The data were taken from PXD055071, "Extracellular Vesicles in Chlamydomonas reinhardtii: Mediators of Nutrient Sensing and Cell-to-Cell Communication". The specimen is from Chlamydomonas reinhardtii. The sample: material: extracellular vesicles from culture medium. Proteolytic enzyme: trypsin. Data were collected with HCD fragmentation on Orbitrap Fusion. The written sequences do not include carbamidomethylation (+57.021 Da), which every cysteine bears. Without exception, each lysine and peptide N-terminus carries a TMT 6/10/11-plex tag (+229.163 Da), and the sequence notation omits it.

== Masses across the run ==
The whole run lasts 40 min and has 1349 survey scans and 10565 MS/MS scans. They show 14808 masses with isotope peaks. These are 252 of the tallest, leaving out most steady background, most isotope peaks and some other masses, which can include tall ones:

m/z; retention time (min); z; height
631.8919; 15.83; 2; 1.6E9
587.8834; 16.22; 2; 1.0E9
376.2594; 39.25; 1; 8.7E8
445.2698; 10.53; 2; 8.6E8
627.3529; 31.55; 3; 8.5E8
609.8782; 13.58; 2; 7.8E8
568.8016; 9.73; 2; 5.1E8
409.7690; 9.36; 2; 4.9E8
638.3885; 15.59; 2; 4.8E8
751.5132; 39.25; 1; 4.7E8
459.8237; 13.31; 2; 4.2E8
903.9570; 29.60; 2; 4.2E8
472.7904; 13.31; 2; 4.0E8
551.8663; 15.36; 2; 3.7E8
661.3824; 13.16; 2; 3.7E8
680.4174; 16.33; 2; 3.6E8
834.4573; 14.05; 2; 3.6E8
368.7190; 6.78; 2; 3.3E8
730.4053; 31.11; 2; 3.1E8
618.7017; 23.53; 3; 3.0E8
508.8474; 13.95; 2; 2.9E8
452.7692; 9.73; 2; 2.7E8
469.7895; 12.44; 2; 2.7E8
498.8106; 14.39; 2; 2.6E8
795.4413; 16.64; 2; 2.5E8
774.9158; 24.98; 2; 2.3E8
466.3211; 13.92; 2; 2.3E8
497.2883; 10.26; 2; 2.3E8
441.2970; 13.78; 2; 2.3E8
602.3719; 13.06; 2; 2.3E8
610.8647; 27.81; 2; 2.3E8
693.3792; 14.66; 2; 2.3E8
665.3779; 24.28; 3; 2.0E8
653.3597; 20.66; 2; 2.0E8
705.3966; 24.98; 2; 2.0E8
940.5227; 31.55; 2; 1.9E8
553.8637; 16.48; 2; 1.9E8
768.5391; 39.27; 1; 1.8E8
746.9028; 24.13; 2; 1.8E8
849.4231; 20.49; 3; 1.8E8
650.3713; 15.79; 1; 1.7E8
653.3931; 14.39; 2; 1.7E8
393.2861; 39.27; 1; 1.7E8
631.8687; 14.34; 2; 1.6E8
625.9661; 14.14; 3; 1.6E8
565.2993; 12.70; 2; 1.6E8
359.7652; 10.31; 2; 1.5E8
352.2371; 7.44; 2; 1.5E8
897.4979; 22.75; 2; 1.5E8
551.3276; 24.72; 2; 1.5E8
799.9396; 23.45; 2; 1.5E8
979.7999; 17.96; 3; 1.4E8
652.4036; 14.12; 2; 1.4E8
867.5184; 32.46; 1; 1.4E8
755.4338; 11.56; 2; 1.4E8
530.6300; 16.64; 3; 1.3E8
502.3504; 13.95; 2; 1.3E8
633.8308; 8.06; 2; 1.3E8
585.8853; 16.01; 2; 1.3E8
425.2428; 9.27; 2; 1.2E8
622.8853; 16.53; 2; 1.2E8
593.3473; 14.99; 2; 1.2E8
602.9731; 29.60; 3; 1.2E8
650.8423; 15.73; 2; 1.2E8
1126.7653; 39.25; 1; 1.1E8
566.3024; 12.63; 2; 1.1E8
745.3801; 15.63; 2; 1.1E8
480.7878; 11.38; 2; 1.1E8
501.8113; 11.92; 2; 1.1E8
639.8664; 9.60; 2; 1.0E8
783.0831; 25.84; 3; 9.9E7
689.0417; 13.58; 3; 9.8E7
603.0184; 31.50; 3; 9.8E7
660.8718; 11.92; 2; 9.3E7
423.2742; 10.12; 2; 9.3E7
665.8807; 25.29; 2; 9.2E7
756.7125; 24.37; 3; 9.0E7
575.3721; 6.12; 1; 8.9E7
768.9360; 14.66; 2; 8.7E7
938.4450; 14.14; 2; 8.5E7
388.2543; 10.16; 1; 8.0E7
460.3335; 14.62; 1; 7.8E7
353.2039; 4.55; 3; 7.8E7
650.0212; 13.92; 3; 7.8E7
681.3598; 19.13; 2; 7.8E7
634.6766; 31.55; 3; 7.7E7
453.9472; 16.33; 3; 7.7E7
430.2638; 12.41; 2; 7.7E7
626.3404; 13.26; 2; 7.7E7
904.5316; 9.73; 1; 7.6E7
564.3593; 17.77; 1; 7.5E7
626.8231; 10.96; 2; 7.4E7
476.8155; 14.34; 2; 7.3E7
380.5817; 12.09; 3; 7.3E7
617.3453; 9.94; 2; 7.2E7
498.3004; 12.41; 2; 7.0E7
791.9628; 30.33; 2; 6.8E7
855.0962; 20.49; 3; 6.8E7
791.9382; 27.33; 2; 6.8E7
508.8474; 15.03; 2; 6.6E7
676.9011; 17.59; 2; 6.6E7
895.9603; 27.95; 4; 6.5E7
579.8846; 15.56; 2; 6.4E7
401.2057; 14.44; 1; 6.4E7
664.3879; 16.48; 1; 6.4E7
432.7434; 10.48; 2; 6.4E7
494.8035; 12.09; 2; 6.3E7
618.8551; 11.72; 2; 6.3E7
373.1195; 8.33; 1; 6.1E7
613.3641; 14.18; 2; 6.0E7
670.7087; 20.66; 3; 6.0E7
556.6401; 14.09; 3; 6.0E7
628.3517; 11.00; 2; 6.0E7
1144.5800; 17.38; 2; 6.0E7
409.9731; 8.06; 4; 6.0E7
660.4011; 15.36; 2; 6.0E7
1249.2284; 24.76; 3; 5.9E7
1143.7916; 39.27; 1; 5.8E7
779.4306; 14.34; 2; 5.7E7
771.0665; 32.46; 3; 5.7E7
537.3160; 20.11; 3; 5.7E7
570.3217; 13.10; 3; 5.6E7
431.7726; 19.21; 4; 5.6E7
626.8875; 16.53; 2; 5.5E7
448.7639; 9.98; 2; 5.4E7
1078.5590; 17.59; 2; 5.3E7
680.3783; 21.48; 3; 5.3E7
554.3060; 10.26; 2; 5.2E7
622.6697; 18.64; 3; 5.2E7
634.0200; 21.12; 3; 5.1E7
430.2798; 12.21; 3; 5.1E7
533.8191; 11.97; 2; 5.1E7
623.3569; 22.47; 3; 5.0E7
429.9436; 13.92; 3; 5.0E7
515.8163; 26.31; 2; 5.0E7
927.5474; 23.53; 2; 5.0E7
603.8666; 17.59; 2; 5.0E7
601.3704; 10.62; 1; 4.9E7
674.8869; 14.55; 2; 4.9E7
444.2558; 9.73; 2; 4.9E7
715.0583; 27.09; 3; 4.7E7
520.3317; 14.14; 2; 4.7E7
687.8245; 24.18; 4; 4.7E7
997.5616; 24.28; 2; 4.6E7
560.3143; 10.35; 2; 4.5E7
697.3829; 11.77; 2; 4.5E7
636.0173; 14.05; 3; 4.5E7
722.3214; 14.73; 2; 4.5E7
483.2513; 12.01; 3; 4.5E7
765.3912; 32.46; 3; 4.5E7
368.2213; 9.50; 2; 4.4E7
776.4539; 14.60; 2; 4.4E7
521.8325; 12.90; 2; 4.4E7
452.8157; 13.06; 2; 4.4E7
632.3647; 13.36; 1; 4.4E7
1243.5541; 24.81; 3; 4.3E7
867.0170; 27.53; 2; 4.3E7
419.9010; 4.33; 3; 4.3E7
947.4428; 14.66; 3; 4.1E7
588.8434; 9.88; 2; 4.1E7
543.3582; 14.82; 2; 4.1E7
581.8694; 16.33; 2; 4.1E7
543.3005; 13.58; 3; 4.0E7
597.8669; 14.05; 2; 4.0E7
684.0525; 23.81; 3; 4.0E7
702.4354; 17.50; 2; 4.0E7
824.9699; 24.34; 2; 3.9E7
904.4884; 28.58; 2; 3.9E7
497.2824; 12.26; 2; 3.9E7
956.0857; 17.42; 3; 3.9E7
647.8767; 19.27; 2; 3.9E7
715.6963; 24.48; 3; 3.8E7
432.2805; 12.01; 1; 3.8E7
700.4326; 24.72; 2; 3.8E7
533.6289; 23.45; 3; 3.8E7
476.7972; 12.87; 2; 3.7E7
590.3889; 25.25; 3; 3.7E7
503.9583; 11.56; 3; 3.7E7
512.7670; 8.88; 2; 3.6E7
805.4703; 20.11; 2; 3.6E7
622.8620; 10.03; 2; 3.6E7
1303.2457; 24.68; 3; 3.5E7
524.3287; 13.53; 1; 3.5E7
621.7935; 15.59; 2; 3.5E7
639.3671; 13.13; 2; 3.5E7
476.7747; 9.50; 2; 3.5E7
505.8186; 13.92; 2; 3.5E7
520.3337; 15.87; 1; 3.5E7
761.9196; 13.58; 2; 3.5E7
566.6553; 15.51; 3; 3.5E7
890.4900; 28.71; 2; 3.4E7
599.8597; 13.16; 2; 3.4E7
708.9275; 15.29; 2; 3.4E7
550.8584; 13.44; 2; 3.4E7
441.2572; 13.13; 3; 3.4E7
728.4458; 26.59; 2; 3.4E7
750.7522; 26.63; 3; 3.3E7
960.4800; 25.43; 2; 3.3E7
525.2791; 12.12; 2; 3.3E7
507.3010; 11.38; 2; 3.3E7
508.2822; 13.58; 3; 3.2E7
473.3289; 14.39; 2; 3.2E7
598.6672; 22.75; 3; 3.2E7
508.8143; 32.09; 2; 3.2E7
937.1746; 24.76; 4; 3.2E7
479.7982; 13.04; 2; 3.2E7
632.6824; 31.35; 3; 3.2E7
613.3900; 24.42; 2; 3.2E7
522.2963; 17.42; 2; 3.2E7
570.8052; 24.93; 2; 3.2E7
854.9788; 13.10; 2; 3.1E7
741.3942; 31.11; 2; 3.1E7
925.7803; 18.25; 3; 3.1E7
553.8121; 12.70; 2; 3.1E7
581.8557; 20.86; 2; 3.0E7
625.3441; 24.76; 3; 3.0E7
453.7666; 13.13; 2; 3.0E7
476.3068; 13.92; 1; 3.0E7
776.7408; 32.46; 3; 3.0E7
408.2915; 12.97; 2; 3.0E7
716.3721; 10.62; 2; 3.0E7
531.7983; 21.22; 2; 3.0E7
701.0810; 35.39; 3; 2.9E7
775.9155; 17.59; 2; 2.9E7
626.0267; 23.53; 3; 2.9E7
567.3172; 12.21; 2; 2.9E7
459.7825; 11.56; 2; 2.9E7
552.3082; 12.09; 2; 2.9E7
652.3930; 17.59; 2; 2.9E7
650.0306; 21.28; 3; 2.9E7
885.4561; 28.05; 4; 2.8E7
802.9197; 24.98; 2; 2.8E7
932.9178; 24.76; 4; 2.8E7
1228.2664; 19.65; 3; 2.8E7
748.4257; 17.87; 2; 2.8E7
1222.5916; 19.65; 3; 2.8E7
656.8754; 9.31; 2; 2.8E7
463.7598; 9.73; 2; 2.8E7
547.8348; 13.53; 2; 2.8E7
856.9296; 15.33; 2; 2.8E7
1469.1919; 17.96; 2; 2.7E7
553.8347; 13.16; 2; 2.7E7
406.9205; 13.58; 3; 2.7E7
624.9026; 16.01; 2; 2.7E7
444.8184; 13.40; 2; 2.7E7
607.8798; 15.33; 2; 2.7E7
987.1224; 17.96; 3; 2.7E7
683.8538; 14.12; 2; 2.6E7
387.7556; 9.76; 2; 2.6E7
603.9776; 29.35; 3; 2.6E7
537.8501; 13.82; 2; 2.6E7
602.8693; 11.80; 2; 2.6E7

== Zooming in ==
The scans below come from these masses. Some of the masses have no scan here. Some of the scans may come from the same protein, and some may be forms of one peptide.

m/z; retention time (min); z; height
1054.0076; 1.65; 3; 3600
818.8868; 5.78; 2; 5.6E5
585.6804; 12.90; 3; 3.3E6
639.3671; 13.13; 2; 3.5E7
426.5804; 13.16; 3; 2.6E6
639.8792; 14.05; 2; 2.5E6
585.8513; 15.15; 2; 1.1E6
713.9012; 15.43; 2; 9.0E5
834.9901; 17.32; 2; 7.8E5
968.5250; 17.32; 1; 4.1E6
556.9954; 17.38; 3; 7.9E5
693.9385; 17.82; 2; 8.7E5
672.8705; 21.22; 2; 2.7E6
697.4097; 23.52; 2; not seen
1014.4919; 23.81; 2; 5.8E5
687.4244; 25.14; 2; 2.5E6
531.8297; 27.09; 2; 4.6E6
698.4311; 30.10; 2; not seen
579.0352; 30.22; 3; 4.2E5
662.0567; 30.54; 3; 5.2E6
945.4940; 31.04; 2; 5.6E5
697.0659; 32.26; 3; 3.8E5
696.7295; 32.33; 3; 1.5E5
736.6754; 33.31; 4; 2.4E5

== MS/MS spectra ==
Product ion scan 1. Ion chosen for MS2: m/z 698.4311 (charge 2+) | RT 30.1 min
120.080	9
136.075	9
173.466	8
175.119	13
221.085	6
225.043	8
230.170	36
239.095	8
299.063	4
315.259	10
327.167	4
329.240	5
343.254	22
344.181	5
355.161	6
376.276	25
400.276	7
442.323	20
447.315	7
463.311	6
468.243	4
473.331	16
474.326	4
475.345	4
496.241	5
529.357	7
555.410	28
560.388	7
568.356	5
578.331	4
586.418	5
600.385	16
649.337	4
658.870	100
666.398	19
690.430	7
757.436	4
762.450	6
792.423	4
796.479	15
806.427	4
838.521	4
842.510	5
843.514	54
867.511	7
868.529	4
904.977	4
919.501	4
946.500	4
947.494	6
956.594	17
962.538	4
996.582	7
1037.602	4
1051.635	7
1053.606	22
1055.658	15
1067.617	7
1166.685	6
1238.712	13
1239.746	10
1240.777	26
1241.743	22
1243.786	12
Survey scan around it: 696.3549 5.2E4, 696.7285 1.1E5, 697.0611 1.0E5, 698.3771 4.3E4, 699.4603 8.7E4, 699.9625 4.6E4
Putative peptide: LGPALDAIAVAR
Confidence in the match: 99%
Could also be: none in contention
Assigned peaks: 175.119 = y1, 230.170 = whole tag, 315.259 = a1, 343.254 = b1, 400.276 = b2, 600.385 = y6, 796.479 = b6, 867.511 = b7, 996.582 = y10, 1051.635 = b9, 1053.606 = y11

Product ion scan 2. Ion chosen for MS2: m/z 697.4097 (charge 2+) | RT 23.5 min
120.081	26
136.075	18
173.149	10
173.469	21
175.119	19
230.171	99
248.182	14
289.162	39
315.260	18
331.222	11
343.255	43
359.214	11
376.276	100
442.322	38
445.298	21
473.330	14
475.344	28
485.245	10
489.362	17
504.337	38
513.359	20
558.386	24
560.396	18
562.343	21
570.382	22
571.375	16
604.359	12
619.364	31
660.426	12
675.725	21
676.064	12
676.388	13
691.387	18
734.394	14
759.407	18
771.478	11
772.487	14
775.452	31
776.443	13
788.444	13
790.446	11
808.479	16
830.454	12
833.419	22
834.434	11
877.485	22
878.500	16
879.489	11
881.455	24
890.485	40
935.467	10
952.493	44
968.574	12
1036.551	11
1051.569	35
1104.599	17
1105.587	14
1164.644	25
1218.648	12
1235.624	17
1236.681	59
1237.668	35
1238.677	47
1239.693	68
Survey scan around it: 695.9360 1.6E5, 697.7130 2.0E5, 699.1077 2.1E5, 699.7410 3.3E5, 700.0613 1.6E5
Putative peptide: LVAFDN[Deamidated]QK
Confidence in the match: 99%
Could also be: none in contention
Assigned peaks: 120.081 = imm. F, 230.171 = whole tag, 315.260 = a1, 343.255 = b1, 376.276 = y1, 442.322 = b2, 504.337 = y2, 513.359 = b3, 619.364 = y3, 660.426 = b4, 734.394 = y4, 775.452 = b5, 881.455 = y5, 890.485 = b6, 935.467 = y6-NH3, 952.493 = y6, 1051.569 = y7

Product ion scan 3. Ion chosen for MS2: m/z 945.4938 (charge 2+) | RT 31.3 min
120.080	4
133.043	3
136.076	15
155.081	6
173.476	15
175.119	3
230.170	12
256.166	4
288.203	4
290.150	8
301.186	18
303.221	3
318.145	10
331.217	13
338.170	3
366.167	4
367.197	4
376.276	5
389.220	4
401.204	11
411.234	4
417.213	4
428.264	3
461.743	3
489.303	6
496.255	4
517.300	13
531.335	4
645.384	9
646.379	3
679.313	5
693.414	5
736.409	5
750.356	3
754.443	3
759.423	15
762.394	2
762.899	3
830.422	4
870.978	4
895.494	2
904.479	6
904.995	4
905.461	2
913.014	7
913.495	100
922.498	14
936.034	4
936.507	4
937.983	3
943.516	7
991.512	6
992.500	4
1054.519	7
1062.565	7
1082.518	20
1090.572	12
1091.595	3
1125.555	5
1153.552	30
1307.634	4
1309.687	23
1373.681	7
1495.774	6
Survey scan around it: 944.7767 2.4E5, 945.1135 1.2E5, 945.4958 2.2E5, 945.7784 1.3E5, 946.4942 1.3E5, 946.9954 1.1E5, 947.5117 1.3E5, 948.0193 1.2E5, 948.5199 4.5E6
Putative peptide: TWPESLFPM[Oxidation]QPVGR
Confidence in the match: 90%
Could also be: none in contention
Assigned peaks: 120.080 = imm. F, 175.119 = y1, 230.170 = whole tag, 303.221 = a1, 331.217 = b1, 411.234 = y4-NH3, 428.264 = y4, 489.303 = a2, 517.300 = b2, 736.409 = y7-CH4SO, 830.422 = b5, 913.495 = parent-CH4SO++, 943.516 = b6, 1090.572 = b7, 1309.687 = y12-CH4SO, 1373.681 = y12, 1495.774 = y13-CH4SO

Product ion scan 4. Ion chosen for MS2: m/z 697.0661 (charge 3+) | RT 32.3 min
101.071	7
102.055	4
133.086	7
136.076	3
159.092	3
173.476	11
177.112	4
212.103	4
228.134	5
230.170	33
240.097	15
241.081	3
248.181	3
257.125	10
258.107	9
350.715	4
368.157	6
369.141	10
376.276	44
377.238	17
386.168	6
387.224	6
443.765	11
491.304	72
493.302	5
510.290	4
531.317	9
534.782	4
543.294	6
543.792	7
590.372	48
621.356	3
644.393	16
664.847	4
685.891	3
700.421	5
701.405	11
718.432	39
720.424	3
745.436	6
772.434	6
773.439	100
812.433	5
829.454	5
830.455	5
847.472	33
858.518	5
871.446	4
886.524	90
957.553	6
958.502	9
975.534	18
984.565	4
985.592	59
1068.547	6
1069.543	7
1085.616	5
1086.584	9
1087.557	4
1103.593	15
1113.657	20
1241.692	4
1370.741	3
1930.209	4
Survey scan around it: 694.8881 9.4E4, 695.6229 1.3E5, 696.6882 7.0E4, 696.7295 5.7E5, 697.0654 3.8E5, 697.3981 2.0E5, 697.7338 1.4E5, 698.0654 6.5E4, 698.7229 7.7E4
Putative peptide: FPGLELVQQEQVDK isolated at M+1
Confidence in the match: 99%
Could also be: none in contention
Assigned peaks: 101.071 = imm. Q, 102.055 = imm. E, 228.134 = int. VQ, 230.170 = whole tag, 240.097 = int. QE-H2O, 257.125 = int. QQ, 258.107 = int. QE, 350.715 = y4-H2O++, 368.157 = int. QQE-H2O, 376.276 = y1, 377.238 = b1, 386.168 = int. QQE, 491.304 = y2, 510.290 = int. PGLEL, 531.317 = b3, 543.294 = y7-H2O++, 543.792 = y7-NH3++, 590.372 = y3, 644.393 = b4, 700.421 = y4-H2O, 701.405 = y4-NH3, 718.432 = y4, 773.439 = b5, 829.454 = y5-H2O, 830.455 = y5-NH3, 847.472 = y5, 886.524 = b6, 958.502 = y6-NH3, 975.534 = y6, 985.592 = b7, 1103.593 = y7, 1113.657 = b8, 1241.692 = b9, 1370.741 = b10

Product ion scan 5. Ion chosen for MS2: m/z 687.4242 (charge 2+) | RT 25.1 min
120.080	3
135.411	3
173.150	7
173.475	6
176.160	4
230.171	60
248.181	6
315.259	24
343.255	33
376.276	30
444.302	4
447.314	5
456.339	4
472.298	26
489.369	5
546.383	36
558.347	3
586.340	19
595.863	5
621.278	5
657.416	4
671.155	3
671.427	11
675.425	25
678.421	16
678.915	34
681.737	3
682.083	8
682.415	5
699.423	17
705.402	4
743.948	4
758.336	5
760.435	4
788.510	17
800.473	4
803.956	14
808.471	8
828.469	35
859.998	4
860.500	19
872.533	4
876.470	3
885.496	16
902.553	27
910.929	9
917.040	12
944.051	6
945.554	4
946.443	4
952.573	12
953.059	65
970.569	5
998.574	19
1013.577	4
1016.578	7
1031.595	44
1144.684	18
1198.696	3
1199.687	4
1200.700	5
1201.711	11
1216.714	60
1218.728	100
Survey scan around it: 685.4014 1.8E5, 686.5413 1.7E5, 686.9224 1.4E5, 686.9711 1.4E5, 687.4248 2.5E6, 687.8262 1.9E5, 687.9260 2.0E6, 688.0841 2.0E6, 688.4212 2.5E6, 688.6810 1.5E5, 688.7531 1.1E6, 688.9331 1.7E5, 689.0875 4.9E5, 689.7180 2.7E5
Putative peptide: IENLEGLK
Confidence in the match: 99%
Could also be: none in contention
Assigned peaks: 230.171 = whole tag, 315.259 = a1, 343.255 = b1, 376.276 = y1, 444.302 = a2, 472.298 = b2, 546.383 = y3, 558.347 = a3, 586.340 = b3, 657.416 = y4-H2O, 671.427 = a4, 675.425 = y4, 678.421 = parent-H2O++, 678.915 = parent-NH3++, 699.423 = b4, 788.510 = y5, 800.473 = a5, 828.469 = b5, 885.496 = b6, 902.553 = y6, 998.574 = b7, 1013.577 = y7-H2O, 1031.595 = y7

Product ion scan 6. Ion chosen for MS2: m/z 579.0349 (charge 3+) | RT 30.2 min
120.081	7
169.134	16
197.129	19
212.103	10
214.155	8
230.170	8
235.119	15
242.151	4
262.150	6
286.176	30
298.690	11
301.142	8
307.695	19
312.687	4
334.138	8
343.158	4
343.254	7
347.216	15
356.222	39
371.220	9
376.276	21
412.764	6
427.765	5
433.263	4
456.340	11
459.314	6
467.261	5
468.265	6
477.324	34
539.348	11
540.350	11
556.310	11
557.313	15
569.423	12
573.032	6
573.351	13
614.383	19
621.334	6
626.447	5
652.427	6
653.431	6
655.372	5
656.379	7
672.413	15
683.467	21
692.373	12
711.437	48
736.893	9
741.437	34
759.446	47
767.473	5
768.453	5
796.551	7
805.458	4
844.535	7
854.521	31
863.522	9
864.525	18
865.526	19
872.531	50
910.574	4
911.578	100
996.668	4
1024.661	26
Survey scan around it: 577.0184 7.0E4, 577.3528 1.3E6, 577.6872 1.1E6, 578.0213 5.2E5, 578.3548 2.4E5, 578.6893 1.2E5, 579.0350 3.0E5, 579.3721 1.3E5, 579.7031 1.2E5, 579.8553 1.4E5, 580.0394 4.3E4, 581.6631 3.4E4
Putative peptide: LIIGGIDIPHTK
Confidence in the match: 99%
Could also be: none in contention
Assigned peaks: 230.170 = whole tag, 235.119 = int. PH, 298.690 = y3-H2O++, 307.695 = y3++, 343.254 = b1, 347.216 = y4-H2O++, 356.222 = y4++, 376.276 = y1, 412.764 = y5++, 456.340 = b2, 459.314 = y2-H2O, 477.324 = y2, 569.423 = b3, 573.032 = parent-H2O+++, 614.383 = y3, 626.447 = b4, 683.467 = b5, 711.437 = y4, 796.551 = b6, 911.578 = b7, 996.668 = a8, 1024.661 = b8

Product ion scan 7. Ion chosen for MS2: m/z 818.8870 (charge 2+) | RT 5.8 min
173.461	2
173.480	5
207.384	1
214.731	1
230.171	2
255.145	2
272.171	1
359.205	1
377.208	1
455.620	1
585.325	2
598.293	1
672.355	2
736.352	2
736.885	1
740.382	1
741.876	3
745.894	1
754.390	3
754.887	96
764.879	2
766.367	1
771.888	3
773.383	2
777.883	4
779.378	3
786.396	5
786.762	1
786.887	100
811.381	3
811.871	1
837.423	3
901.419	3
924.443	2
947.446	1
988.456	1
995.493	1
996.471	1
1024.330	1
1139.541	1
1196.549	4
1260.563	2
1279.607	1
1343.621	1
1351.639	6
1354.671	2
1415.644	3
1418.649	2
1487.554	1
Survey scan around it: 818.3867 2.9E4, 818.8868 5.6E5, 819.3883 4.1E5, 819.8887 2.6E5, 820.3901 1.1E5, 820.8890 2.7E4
Putative peptide: M[Oxidation]GGSASPGGPM[Oxidation]SSPR
Confidence in the match: 80%
Could also be: another sequence or form, probability 20%
Assigned peaks: 230.171 = whole tag, 255.145 = y2-NH3, 272.171 = y2, 359.205 = y3, 377.208 = b1, 672.355 = b6-CH4SO, 736.352 = b6, 786.887 = parent-CH4SO++, 837.423 = y9-CH4SO, 901.419 = y9, 947.446 = b9, 988.456 = y10, 995.493 = y11-CH4SO, 1139.541 = y13-CH4SO, 1260.563 = y14

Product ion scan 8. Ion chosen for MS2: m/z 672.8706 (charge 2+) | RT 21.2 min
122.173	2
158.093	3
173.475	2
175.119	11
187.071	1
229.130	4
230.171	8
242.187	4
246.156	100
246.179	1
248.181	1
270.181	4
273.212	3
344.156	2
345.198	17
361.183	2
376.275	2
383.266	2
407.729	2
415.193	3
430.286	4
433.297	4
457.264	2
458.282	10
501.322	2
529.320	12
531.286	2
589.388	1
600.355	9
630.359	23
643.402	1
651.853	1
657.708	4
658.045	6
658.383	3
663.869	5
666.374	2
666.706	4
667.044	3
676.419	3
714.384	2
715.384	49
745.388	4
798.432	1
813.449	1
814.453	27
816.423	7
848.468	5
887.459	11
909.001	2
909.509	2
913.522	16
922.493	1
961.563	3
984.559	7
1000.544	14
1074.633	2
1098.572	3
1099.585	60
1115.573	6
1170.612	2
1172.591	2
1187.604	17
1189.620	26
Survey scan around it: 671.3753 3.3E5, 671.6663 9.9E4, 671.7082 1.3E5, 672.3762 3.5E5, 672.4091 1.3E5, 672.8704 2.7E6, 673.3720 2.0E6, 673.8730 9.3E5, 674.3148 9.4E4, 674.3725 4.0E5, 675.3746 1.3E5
Putative peptide: DLAADVVADAR
Confidence in the match: 99%
Could also be: none in contention
Assigned peaks: 158.093 = y1-NH3, 175.119 = y1, 187.071 = int. AD, 229.130 = y2-NH3, 230.171 = whole tag, 246.156 = y2, 270.181 = int. VVA, 344.156 = y3-NH3, 345.198 = b1, 361.183 = y3, 415.193 = y4-NH3, 430.286 = a2, 458.282 = b2, 501.322 = a3, 529.320 = b3, 531.286 = y5, 600.355 = b4, 630.359 = y6, 663.869 = parent-H2O++, 715.384 = b5, 745.388 = y7, 814.453 = b6, 816.423 = y8, 887.459 = y9, 913.522 = b7, 984.559 = b8, 1000.544 = y10, 1099.585 = b9, 1170.612 = b10

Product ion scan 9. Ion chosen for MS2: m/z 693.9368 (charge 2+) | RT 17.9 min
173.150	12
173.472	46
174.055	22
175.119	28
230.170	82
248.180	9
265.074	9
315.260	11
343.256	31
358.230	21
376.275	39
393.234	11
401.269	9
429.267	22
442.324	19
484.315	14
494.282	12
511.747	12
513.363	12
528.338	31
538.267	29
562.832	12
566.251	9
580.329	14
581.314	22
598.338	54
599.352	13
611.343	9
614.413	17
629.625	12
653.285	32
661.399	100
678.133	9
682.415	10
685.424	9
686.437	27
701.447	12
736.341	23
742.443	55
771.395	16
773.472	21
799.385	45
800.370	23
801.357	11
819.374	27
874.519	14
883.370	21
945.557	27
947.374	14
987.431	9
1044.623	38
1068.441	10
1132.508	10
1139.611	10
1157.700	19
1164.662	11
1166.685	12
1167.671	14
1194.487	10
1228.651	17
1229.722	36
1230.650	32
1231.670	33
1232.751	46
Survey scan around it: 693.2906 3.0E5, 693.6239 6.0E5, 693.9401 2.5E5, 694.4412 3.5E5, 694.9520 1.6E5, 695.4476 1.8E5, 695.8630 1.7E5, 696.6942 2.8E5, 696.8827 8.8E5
Putative peptide: IVATSPNVK
Confidence in the match: 90%
Could also be: none in contention
Assigned peaks: 230.170 = whole tag, 315.260 = a1, 343.256 = b1, 376.275 = y1, 442.324 = b2, 513.363 = b3, 614.413 = b4, 685.424 = parent-NH3++, 686.437 = y4, 701.447 = b5, 773.472 = y5, 874.519 = y6, 945.557 = y7, 1044.623 = y8

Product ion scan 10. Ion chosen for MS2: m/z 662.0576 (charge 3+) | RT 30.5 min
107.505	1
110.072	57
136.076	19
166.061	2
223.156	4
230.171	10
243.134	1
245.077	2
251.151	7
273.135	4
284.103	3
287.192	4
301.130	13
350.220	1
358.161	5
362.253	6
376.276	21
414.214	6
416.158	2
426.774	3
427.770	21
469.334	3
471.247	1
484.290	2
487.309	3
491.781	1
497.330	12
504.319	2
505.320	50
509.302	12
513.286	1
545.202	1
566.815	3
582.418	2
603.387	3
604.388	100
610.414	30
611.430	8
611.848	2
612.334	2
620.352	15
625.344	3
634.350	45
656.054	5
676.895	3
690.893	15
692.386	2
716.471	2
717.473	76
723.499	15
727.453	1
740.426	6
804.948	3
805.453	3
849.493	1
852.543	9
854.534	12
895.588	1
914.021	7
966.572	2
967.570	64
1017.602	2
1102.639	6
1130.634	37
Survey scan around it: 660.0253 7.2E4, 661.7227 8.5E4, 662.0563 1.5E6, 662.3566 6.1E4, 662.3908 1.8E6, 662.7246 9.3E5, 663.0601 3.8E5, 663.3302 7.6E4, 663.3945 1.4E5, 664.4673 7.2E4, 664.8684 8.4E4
Putative peptide: GPILLEDYHLVEK
Confidence in the match: 99%
Could also be: none in contention
Assigned peaks: 110.072 = imm. H, 136.076 = imm. Y, 223.156 = int. HL-CO, 230.171 = whole tag, 243.134 = int. LE, 245.077 = int. ED, 251.151 = int. HL, 273.135 = int. YH-CO, 287.192 = b1, 301.130 = int. YH, 350.220 = int. HLV, 358.161 = int. LED, 376.276 = y1, 414.214 = int. YHL, 416.158 = int. DYH, 427.770 = y5++, 469.334 = a3, 471.247 = int. LLED, 487.309 = y2-H2O, 497.330 = b3, 505.320 = y2, 509.302 = y6++, 513.286 = int. YHLV, 545.202 = int. EDYH, 566.815 = y7++, 582.418 = a4, 604.388 = y3, 610.414 = b4, 625.344 = b9-H2O++, 634.350 = b9++, 656.054 = parent-H2O+++, 690.893 = b10++, 717.473 = y4, 723.499 = b5, 740.426 = b11++, 804.948 = b12++, 805.453 = b12++ M+1, 849.493 = y12++, 852.543 = b6, 854.534 = y5, 967.570 = b7, 1017.602 = y6, 1102.639 = a8, 1130.634 = b8

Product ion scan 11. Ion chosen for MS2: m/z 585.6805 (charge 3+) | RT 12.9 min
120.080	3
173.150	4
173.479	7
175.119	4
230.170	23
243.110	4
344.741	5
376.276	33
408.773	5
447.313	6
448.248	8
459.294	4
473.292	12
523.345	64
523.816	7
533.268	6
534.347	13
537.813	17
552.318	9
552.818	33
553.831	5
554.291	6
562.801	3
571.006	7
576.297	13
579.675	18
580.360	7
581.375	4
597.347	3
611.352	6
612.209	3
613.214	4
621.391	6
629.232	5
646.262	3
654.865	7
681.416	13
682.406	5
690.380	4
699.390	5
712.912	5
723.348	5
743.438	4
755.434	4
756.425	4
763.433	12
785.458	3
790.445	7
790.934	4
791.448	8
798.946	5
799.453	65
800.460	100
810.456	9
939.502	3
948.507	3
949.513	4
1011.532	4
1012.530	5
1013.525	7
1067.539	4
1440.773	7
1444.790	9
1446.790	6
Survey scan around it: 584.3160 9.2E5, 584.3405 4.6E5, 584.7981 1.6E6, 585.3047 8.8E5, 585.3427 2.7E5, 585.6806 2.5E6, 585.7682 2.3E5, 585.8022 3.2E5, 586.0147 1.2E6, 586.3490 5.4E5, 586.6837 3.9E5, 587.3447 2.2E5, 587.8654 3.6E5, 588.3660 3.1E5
Putative peptide: TKQEEFSAK
Confidence in the match: 99%
Could also be: none in contention
Assigned peaks: 120.080 = imm. F, 230.170 = whole tag, 344.741 = b2++, 376.276 = y1, 408.773 = b3++, 447.313 = y2, 473.292 = b4++, 534.347 = y3, 537.813 = b5++, 579.675 = parent-H2O+++, 611.352 = b6++, 654.865 = b7++, 681.416 = y4, 690.380 = b8++, 712.912 = y8++, 810.456 = y5, 939.502 = y6

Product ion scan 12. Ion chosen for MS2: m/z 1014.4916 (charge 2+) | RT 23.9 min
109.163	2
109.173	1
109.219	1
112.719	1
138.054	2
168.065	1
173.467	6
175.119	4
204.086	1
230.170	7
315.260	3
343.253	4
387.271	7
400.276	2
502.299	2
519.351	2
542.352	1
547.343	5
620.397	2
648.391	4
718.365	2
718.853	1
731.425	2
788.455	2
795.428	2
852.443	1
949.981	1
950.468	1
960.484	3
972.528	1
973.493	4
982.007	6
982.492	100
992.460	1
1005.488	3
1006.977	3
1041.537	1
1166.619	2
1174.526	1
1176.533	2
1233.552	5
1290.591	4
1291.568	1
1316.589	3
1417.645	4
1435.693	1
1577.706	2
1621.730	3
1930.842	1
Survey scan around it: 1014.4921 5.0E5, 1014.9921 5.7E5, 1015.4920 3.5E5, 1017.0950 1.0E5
Putative peptide: LGFTM[Oxidation]GPSCNSEDVLR
Confidence in the match: 99%
Could also be: none in contention
Assigned peaks: 175.119 = y1, 230.170 = whole tag, 315.260 = a1, 343.253 = b1, 387.271 = y3, 400.276 = b2, 502.299 = y4, 519.351 = a3, 547.343 = b3, 620.397 = a4, 648.391 = b4, 718.365 = y6, 731.425 = b5-CH4SO, 788.455 = b6-CH4SO, 795.428 = b5, 852.443 = b6, 982.492 = parent-CH4SO++, 1005.488 = parent-H2O++, 1176.533 = y10, 1233.552 = y11, 1316.589 = y12-CH4SO, 1417.645 = y13-CH4SO, 1577.706 = b13-CH4SO, 1621.730 = y15-CH4SO

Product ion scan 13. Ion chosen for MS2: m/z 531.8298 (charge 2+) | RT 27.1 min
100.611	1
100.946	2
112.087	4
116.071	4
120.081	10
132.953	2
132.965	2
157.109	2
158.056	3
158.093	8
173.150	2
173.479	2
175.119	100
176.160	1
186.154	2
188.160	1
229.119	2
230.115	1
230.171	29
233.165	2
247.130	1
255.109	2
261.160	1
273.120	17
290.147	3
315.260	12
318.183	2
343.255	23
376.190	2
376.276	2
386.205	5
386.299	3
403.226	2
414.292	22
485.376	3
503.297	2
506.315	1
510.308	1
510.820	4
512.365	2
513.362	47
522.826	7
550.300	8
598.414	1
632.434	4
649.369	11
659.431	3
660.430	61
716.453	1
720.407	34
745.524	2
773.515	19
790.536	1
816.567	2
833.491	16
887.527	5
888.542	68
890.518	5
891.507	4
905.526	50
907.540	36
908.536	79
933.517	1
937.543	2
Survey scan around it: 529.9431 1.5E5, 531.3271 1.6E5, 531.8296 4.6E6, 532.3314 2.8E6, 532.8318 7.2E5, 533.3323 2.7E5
Putative peptide: LAVFIDR
Confidence in the match: 98%
Could also be: none in contention
Assigned peaks: 112.087 = imm. R-NH3, 120.081 = imm. F, 157.109 = y1-H2O, 158.093 = y1-NH3, 175.119 = y1, 229.119 = int. ID, 230.171 = whole tag, 233.165 = int. FI-CO, 261.160 = int. FI, 273.120 = y2-NH3, 290.147 = y2, 315.260 = a1, 318.183 = int. AVF, 343.255 = b1, 376.190 = int. FID, 386.205 = y3-NH3, 386.299 = a2, 414.292 = b2, 513.362 = b3, 522.826 = parent-H2O++, 550.300 = y4, 632.434 = a4, 649.369 = y5, 660.430 = b4, 720.407 = y6, 745.524 = a5, 773.515 = b5, 888.542 = b6

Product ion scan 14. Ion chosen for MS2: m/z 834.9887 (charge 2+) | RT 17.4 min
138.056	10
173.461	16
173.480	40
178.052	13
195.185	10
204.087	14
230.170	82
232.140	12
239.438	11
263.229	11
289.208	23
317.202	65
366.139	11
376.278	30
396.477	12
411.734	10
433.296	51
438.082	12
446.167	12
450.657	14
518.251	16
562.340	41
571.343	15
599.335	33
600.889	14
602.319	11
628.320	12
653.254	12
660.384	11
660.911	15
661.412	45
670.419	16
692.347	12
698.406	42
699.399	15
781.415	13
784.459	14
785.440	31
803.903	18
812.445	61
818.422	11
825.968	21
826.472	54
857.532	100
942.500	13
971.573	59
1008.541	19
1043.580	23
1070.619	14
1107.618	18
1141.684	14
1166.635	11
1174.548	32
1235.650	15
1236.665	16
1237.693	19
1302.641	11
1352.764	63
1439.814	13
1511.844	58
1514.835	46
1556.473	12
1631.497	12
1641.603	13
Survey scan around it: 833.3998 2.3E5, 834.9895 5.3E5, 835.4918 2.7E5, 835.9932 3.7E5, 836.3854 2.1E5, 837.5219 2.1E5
Putative peptide: SPNAVNPVVEGK
Confidence in the match: 99%
Could also be: none in contention
Assigned peaks: 230.170 = whole tag, 289.208 = a1, 317.202 = b1, 376.278 = y1, 433.296 = y2, 562.340 = y3, 571.343 = y9++, 599.335 = b4, 661.412 = y4, 698.406 = b5, 812.445 = b6, 825.968 = parent-H2O++, 826.472 = parent-NH3++, 857.532 = y6, 971.573 = y7, 1107.618 = b9, 1141.684 = y9, 1236.665 = b10, 1237.693 = y10-H2O, 1352.764 = y11

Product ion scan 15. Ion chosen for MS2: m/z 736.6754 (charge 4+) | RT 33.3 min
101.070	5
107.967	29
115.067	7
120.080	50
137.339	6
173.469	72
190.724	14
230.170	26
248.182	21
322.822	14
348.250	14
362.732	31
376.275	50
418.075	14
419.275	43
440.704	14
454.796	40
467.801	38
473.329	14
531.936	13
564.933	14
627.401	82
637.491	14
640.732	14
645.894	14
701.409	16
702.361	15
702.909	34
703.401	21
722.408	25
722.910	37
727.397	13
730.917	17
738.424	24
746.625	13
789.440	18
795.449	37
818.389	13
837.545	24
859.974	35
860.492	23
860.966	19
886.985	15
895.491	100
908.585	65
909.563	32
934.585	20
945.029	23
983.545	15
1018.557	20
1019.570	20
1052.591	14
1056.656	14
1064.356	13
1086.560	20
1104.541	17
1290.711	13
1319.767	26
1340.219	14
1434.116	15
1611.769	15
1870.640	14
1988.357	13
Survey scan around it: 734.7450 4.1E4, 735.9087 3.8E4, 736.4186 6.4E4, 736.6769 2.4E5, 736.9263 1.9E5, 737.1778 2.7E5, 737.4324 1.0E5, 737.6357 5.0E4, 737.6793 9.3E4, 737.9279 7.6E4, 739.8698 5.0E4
Putative peptide: AVVGAPIAFVAENANEVEEAKK
Confidence in the match: 99%
Could also be: none in contention
Assigned peaks: 120.080 = imm. F, 230.170 = whole tag, 376.275 = y1, 627.401 = b5, 645.894 = y7++, 702.909 = y8++, 738.424 = y9++, 795.449 = y10++, 837.545 = b7, 859.974 = y11++, 886.985 = y12-NH3++, 895.491 = y12++, 908.585 = b8, 945.029 = y13++, 1018.557 = y14++

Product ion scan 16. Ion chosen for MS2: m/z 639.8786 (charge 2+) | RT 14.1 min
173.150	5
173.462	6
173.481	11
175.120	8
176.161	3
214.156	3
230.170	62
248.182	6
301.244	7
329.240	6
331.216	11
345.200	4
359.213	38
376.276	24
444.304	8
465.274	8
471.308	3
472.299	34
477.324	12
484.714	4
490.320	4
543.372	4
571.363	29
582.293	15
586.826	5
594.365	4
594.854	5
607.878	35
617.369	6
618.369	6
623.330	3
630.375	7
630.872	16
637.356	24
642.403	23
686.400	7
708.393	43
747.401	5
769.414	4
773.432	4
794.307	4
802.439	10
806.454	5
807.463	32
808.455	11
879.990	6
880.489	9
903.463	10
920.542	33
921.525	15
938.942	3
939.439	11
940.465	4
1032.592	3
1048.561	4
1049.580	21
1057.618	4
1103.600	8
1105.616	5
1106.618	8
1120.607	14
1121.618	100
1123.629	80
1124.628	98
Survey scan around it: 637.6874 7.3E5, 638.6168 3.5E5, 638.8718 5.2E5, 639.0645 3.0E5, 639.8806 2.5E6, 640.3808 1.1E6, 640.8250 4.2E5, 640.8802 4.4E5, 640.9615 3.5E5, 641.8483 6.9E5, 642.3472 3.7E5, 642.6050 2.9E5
Putative peptide: EIVACTK
Confidence in the match: 99%
Could also be: none in contention
Assigned peaks: 230.170 = whole tag, 331.216 = a1, 359.213 = b1, 376.276 = y1, 444.304 = a2, 472.299 = b2, 477.324 = y2, 543.372 = a3, 571.363 = b3, 630.872 = parent-H2O++, 637.356 = y3, 642.403 = b4, 708.393 = y4, 802.439 = b5, 807.463 = y5, 920.542 = y6

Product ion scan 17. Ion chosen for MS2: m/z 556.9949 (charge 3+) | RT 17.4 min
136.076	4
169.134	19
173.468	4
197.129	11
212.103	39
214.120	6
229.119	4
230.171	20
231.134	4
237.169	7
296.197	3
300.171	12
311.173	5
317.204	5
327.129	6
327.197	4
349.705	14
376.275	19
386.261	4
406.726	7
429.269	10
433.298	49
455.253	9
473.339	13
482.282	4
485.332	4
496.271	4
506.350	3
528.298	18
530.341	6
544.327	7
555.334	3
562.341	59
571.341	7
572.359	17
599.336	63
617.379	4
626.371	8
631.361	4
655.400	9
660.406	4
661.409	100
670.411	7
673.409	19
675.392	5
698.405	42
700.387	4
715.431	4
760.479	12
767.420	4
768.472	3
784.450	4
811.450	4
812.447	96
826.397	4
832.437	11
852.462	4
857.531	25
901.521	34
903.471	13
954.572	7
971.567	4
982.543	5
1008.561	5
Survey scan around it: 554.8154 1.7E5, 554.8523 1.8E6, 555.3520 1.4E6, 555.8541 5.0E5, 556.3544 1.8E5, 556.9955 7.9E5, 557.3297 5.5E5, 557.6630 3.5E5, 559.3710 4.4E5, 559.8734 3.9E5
The same neutral mass as scan 14, at another charge and at about the same time. Shared peaks include scan 14's b6, y1, y2, y3, y4, y6, y7 and y9++.
Putative peptide: SPNAVNPVVEGK
Confidence in the match: 99%
Could also be: none in contention
Assigned peaks: 169.134 = int. PV-CO, 197.129 = int. PV, 212.103 = int. PN, 214.120 = int. VN, 229.119 = int. VE, 230.171 = whole tag, 296.197 = int. PVV, 311.173 = int. VNP, 317.204 = b1, 376.275 = y1, 386.261 = a2, 429.269 = y6++, 433.298 = y2, 528.298 = b3, 544.327 = y3-H2O, 562.341 = y3, 571.341 = y9++, 599.336 = b4, 661.409 = y4, 670.411 = a5, 698.405 = b5, 760.479 = y5, 784.450 = a6, 812.447 = b6, 857.531 = y6, 971.567 = y7, 1008.561 = b8

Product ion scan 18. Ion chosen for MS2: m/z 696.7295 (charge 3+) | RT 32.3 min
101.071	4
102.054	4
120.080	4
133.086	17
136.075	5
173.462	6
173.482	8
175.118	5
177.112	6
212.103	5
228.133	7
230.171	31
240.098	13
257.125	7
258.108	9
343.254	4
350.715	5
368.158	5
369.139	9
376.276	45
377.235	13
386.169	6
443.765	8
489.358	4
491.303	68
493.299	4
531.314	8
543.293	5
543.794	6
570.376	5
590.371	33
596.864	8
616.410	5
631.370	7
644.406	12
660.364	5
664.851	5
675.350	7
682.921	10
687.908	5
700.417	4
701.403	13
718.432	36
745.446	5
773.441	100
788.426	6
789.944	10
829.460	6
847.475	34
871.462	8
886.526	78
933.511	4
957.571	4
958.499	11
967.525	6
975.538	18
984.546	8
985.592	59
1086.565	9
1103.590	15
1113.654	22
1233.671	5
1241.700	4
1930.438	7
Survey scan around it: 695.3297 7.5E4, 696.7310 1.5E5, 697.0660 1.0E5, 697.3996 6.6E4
Putative peptide: FPGLELVQQEQVDK
Confidence in the match: 99%
Could also be: none in contention
Assigned peaks: 101.071 = imm. Q, 102.054 = imm. E, 120.080 = imm. F, 228.133 = int. VQ, 230.171 = whole tag, 240.098 = int. QE-H2O, 257.125 = int. QQ, 258.108 = int. QE, 350.715 = y4-H2O++, 368.158 = int. QQE-H2O, 376.276 = y1, 377.235 = b1, 386.169 = int. QQE, 491.303 = y2, 531.314 = b3, 543.293 = y7-H2O++, 543.794 = y7-H2O++ M+1, 590.371 = y3, 700.417 = y4-H2O, 701.403 = y4-NH3, 718.432 = y4, 745.446 = a5, 773.441 = b5, 829.460 = y5-H2O, 847.475 = y5, 886.526 = b6, 958.499 = y6-NH3, 975.538 = y6, 985.592 = b7, 1086.565 = y7-NH3, 1103.590 = y7, 1113.654 = b8, 1241.700 = b9

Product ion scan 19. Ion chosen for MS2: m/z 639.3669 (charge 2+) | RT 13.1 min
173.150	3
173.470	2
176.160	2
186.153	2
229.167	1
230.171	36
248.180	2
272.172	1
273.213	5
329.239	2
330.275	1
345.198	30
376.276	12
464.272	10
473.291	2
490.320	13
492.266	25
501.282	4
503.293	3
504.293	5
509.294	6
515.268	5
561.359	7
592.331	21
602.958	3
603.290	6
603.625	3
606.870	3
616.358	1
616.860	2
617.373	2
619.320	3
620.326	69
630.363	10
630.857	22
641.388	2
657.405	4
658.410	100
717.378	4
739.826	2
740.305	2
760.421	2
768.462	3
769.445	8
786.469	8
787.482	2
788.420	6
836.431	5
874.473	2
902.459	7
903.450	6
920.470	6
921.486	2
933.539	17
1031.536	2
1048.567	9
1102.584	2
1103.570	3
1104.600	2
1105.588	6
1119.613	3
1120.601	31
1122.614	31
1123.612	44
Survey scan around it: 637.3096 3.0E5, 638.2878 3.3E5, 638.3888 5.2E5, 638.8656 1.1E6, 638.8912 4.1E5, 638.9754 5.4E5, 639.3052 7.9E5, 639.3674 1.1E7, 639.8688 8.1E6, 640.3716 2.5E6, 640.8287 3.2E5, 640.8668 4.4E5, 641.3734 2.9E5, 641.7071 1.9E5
Putative peptide: DFQPANK
Confidence in the match: 99%
Could also be: none in contention
Assigned peaks: 230.171 = whole tag, 345.198 = b1, 376.276 = y1, 464.272 = a2, 473.291 = y2-NH3, 490.320 = y2, 492.266 = b2, 561.359 = y3, 592.331 = a3, 620.326 = b3, 630.363 = parent-H2O++, 630.857 = parent-NH3++, 641.388 = y4-NH3, 658.410 = y4, 717.378 = b4, 760.421 = a5, 769.445 = y5-NH3, 786.469 = y5, 788.420 = b5, 902.459 = b6, 933.539 = y6

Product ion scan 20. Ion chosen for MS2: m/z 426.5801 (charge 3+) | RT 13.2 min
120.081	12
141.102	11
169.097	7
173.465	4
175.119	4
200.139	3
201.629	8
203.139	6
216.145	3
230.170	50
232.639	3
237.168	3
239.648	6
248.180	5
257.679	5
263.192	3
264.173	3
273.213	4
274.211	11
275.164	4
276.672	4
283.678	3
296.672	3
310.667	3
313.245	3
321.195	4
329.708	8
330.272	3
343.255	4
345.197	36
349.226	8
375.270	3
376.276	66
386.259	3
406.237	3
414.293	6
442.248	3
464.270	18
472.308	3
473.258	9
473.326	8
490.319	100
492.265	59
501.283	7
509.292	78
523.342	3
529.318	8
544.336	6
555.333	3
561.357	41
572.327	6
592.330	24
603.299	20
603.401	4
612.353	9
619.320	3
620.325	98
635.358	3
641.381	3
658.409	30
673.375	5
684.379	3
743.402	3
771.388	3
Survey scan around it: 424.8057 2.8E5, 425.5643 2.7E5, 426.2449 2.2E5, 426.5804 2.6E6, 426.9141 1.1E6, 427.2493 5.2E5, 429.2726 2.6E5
The same neutral mass as scan 19, at another charge and at about the same time. Recurring here: that scan's b1, b2, b3, y1, y2, y3 and y4.
Putative peptide: DFQPANK
Confidence in the match: 99%
Could also be: none in contention
Assigned peaks: 120.081 = imm. F, 141.102 = int. PA-CO, 169.097 = int. PA, 230.170 = whole tag, 321.195 = y4-NH3++, 329.708 = y4++, 345.197 = b1, 376.276 = y1, 464.270 = a2, 472.308 = y2-H2O, 490.319 = y2, 492.265 = b2, 561.357 = y3, 592.330 = a3, 603.299 = b3-NH3, 620.325 = b3, 641.381 = y4-NH3, 658.409 = y4, 771.388 = b5-NH3

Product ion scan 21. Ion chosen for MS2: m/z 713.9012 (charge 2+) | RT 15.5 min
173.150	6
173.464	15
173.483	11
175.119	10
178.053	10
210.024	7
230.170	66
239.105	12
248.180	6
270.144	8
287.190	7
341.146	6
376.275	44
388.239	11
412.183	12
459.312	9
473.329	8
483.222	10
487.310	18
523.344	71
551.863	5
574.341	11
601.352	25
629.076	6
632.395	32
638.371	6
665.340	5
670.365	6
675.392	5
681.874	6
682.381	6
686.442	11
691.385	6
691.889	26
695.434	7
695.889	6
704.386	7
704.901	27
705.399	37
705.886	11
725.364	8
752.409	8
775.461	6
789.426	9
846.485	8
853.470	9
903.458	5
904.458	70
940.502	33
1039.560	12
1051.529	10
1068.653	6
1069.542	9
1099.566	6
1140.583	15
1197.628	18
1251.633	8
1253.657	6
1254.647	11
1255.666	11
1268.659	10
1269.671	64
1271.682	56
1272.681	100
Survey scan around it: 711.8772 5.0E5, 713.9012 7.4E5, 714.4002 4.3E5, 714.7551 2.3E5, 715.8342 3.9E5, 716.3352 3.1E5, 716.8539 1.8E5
Putative peptide: GTVSTNDFK
Confidence in the match: 99%
Could also be: none in contention
Assigned peaks: 230.170 = whole tag, 287.190 = b1, 376.275 = y1, 388.239 = b2, 459.312 = a3, 487.310 = b3, 523.344 = y2, 574.341 = b4, 638.371 = y3, 675.392 = b5, 704.901 = parent-H2O++, 705.399 = parent-NH3++, 752.409 = y4, 789.426 = b6, 853.470 = y5, 904.458 = b7, 940.502 = y6, 1039.560 = y7, 1051.529 = b8

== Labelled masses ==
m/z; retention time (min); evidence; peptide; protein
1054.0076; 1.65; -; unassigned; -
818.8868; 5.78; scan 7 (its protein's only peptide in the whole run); M[Oxidation]GGSASPGGPM[Oxidation]SSPR (uncertain); PTC1p, if the peptide is right (rests on one peptide)
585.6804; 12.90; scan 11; TKQEEFSAK; Pyruvate kinase (A0A2K3DST4)
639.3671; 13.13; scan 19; DFQPANK; RBCS1
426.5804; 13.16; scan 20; DFQPANK; RBCS1
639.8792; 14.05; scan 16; EIVACTK; RBCS1 (or a close relative)
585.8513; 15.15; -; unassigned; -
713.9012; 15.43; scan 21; GTVSTNDFK; Elongation factor P (A0A2K3CSJ6)
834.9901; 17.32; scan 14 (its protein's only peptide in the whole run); SPNAVNPVVEGK; Superoxide dismutase (Q42683) (rests on one peptide)
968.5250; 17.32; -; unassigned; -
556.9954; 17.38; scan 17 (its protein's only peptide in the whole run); SPNAVNPVVEGK; Superoxide dismutase (Q42683) (rests on one peptide)
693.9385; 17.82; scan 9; IVATSPNVK; Elongation factor P (A0A2K3CSJ6)
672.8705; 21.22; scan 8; DLAADVVADAR; Pyruvate kinase (A0A2K3DST4)
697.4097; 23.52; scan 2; LVAFDN[Deamidated]QK; RBCS1 (or a close relative)
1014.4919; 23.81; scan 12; LGFTM[Oxidation]GPSCNSEDVLR; Pyruvate kinase (A0A2K3DST4)
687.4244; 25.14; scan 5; IENLEGLK; Pyruvate kinase (A0A2K3DST4)
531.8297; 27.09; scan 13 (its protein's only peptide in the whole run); LAVFIDR; GBP1 (rests on one peptide)
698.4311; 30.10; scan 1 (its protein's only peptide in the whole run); LGPALDAIAVAR; TRAM domain-containing protein (A0A2K3D379) (rests on one peptide)
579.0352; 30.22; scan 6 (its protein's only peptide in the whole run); LIIGGIDIPHTK; 2-C-methyl-D-erythritol 2,4-cyclodiphosphate synthase (A8IJL3) (rests on one peptide)
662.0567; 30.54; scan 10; GPILLEDYHLVEK; Catalase (A8J537)
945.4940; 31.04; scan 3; TWPESLFPM[Oxidation]QPVGR; Catalase (A8J537)
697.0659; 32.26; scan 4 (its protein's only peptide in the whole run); FPGLELVQQEQVDK isolated at M+1; SLT3 (or a close relative) (rests on one peptide)
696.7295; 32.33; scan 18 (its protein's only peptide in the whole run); FPGLELVQQEQVDK; SLT3 (or a close relative) (rests on one peptide)
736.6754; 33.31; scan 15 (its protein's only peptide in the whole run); AVVGAPIAFVAENANEVEEAKK; Dihydrolipoamide acetyltransferase component of pyruvate dehydrogenase complex (A0A2K3DW88) (rests on one peptide)

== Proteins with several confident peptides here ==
- Scans 2, 16, 19 and 20: 3 peptides of Ribulose bisphosphate carboxylase small subunit, chloroplastic 1 (RBCS1, P00873). These scans cover residues 137-143, 152-159 and 176-182 of its 185 residues. 2 of the peptides could also come from a close relative.
- Scans 3 and 10: 2 peptides of Catalase (CHLRE_09g417150v5, A8J537). These scans cover residues 38-50 and 292-305 of its 493 residues.
- Scans 5, 8, 11 and 12: 4 peptides of Pyruvate kinase (CHLRE_05g234700v5, A0A2K3DST4). These scans cover residues 390-397, 772-780, 1814-1829 and 2262-2272 of its 2306 residues.
- Scans 9 and 21: 2 peptides of Elongation factor P (CHLRE_16g691000v5, A0A2K3CSJ6). These scans cover residues 32-40 and 162-170 of its 216 residues.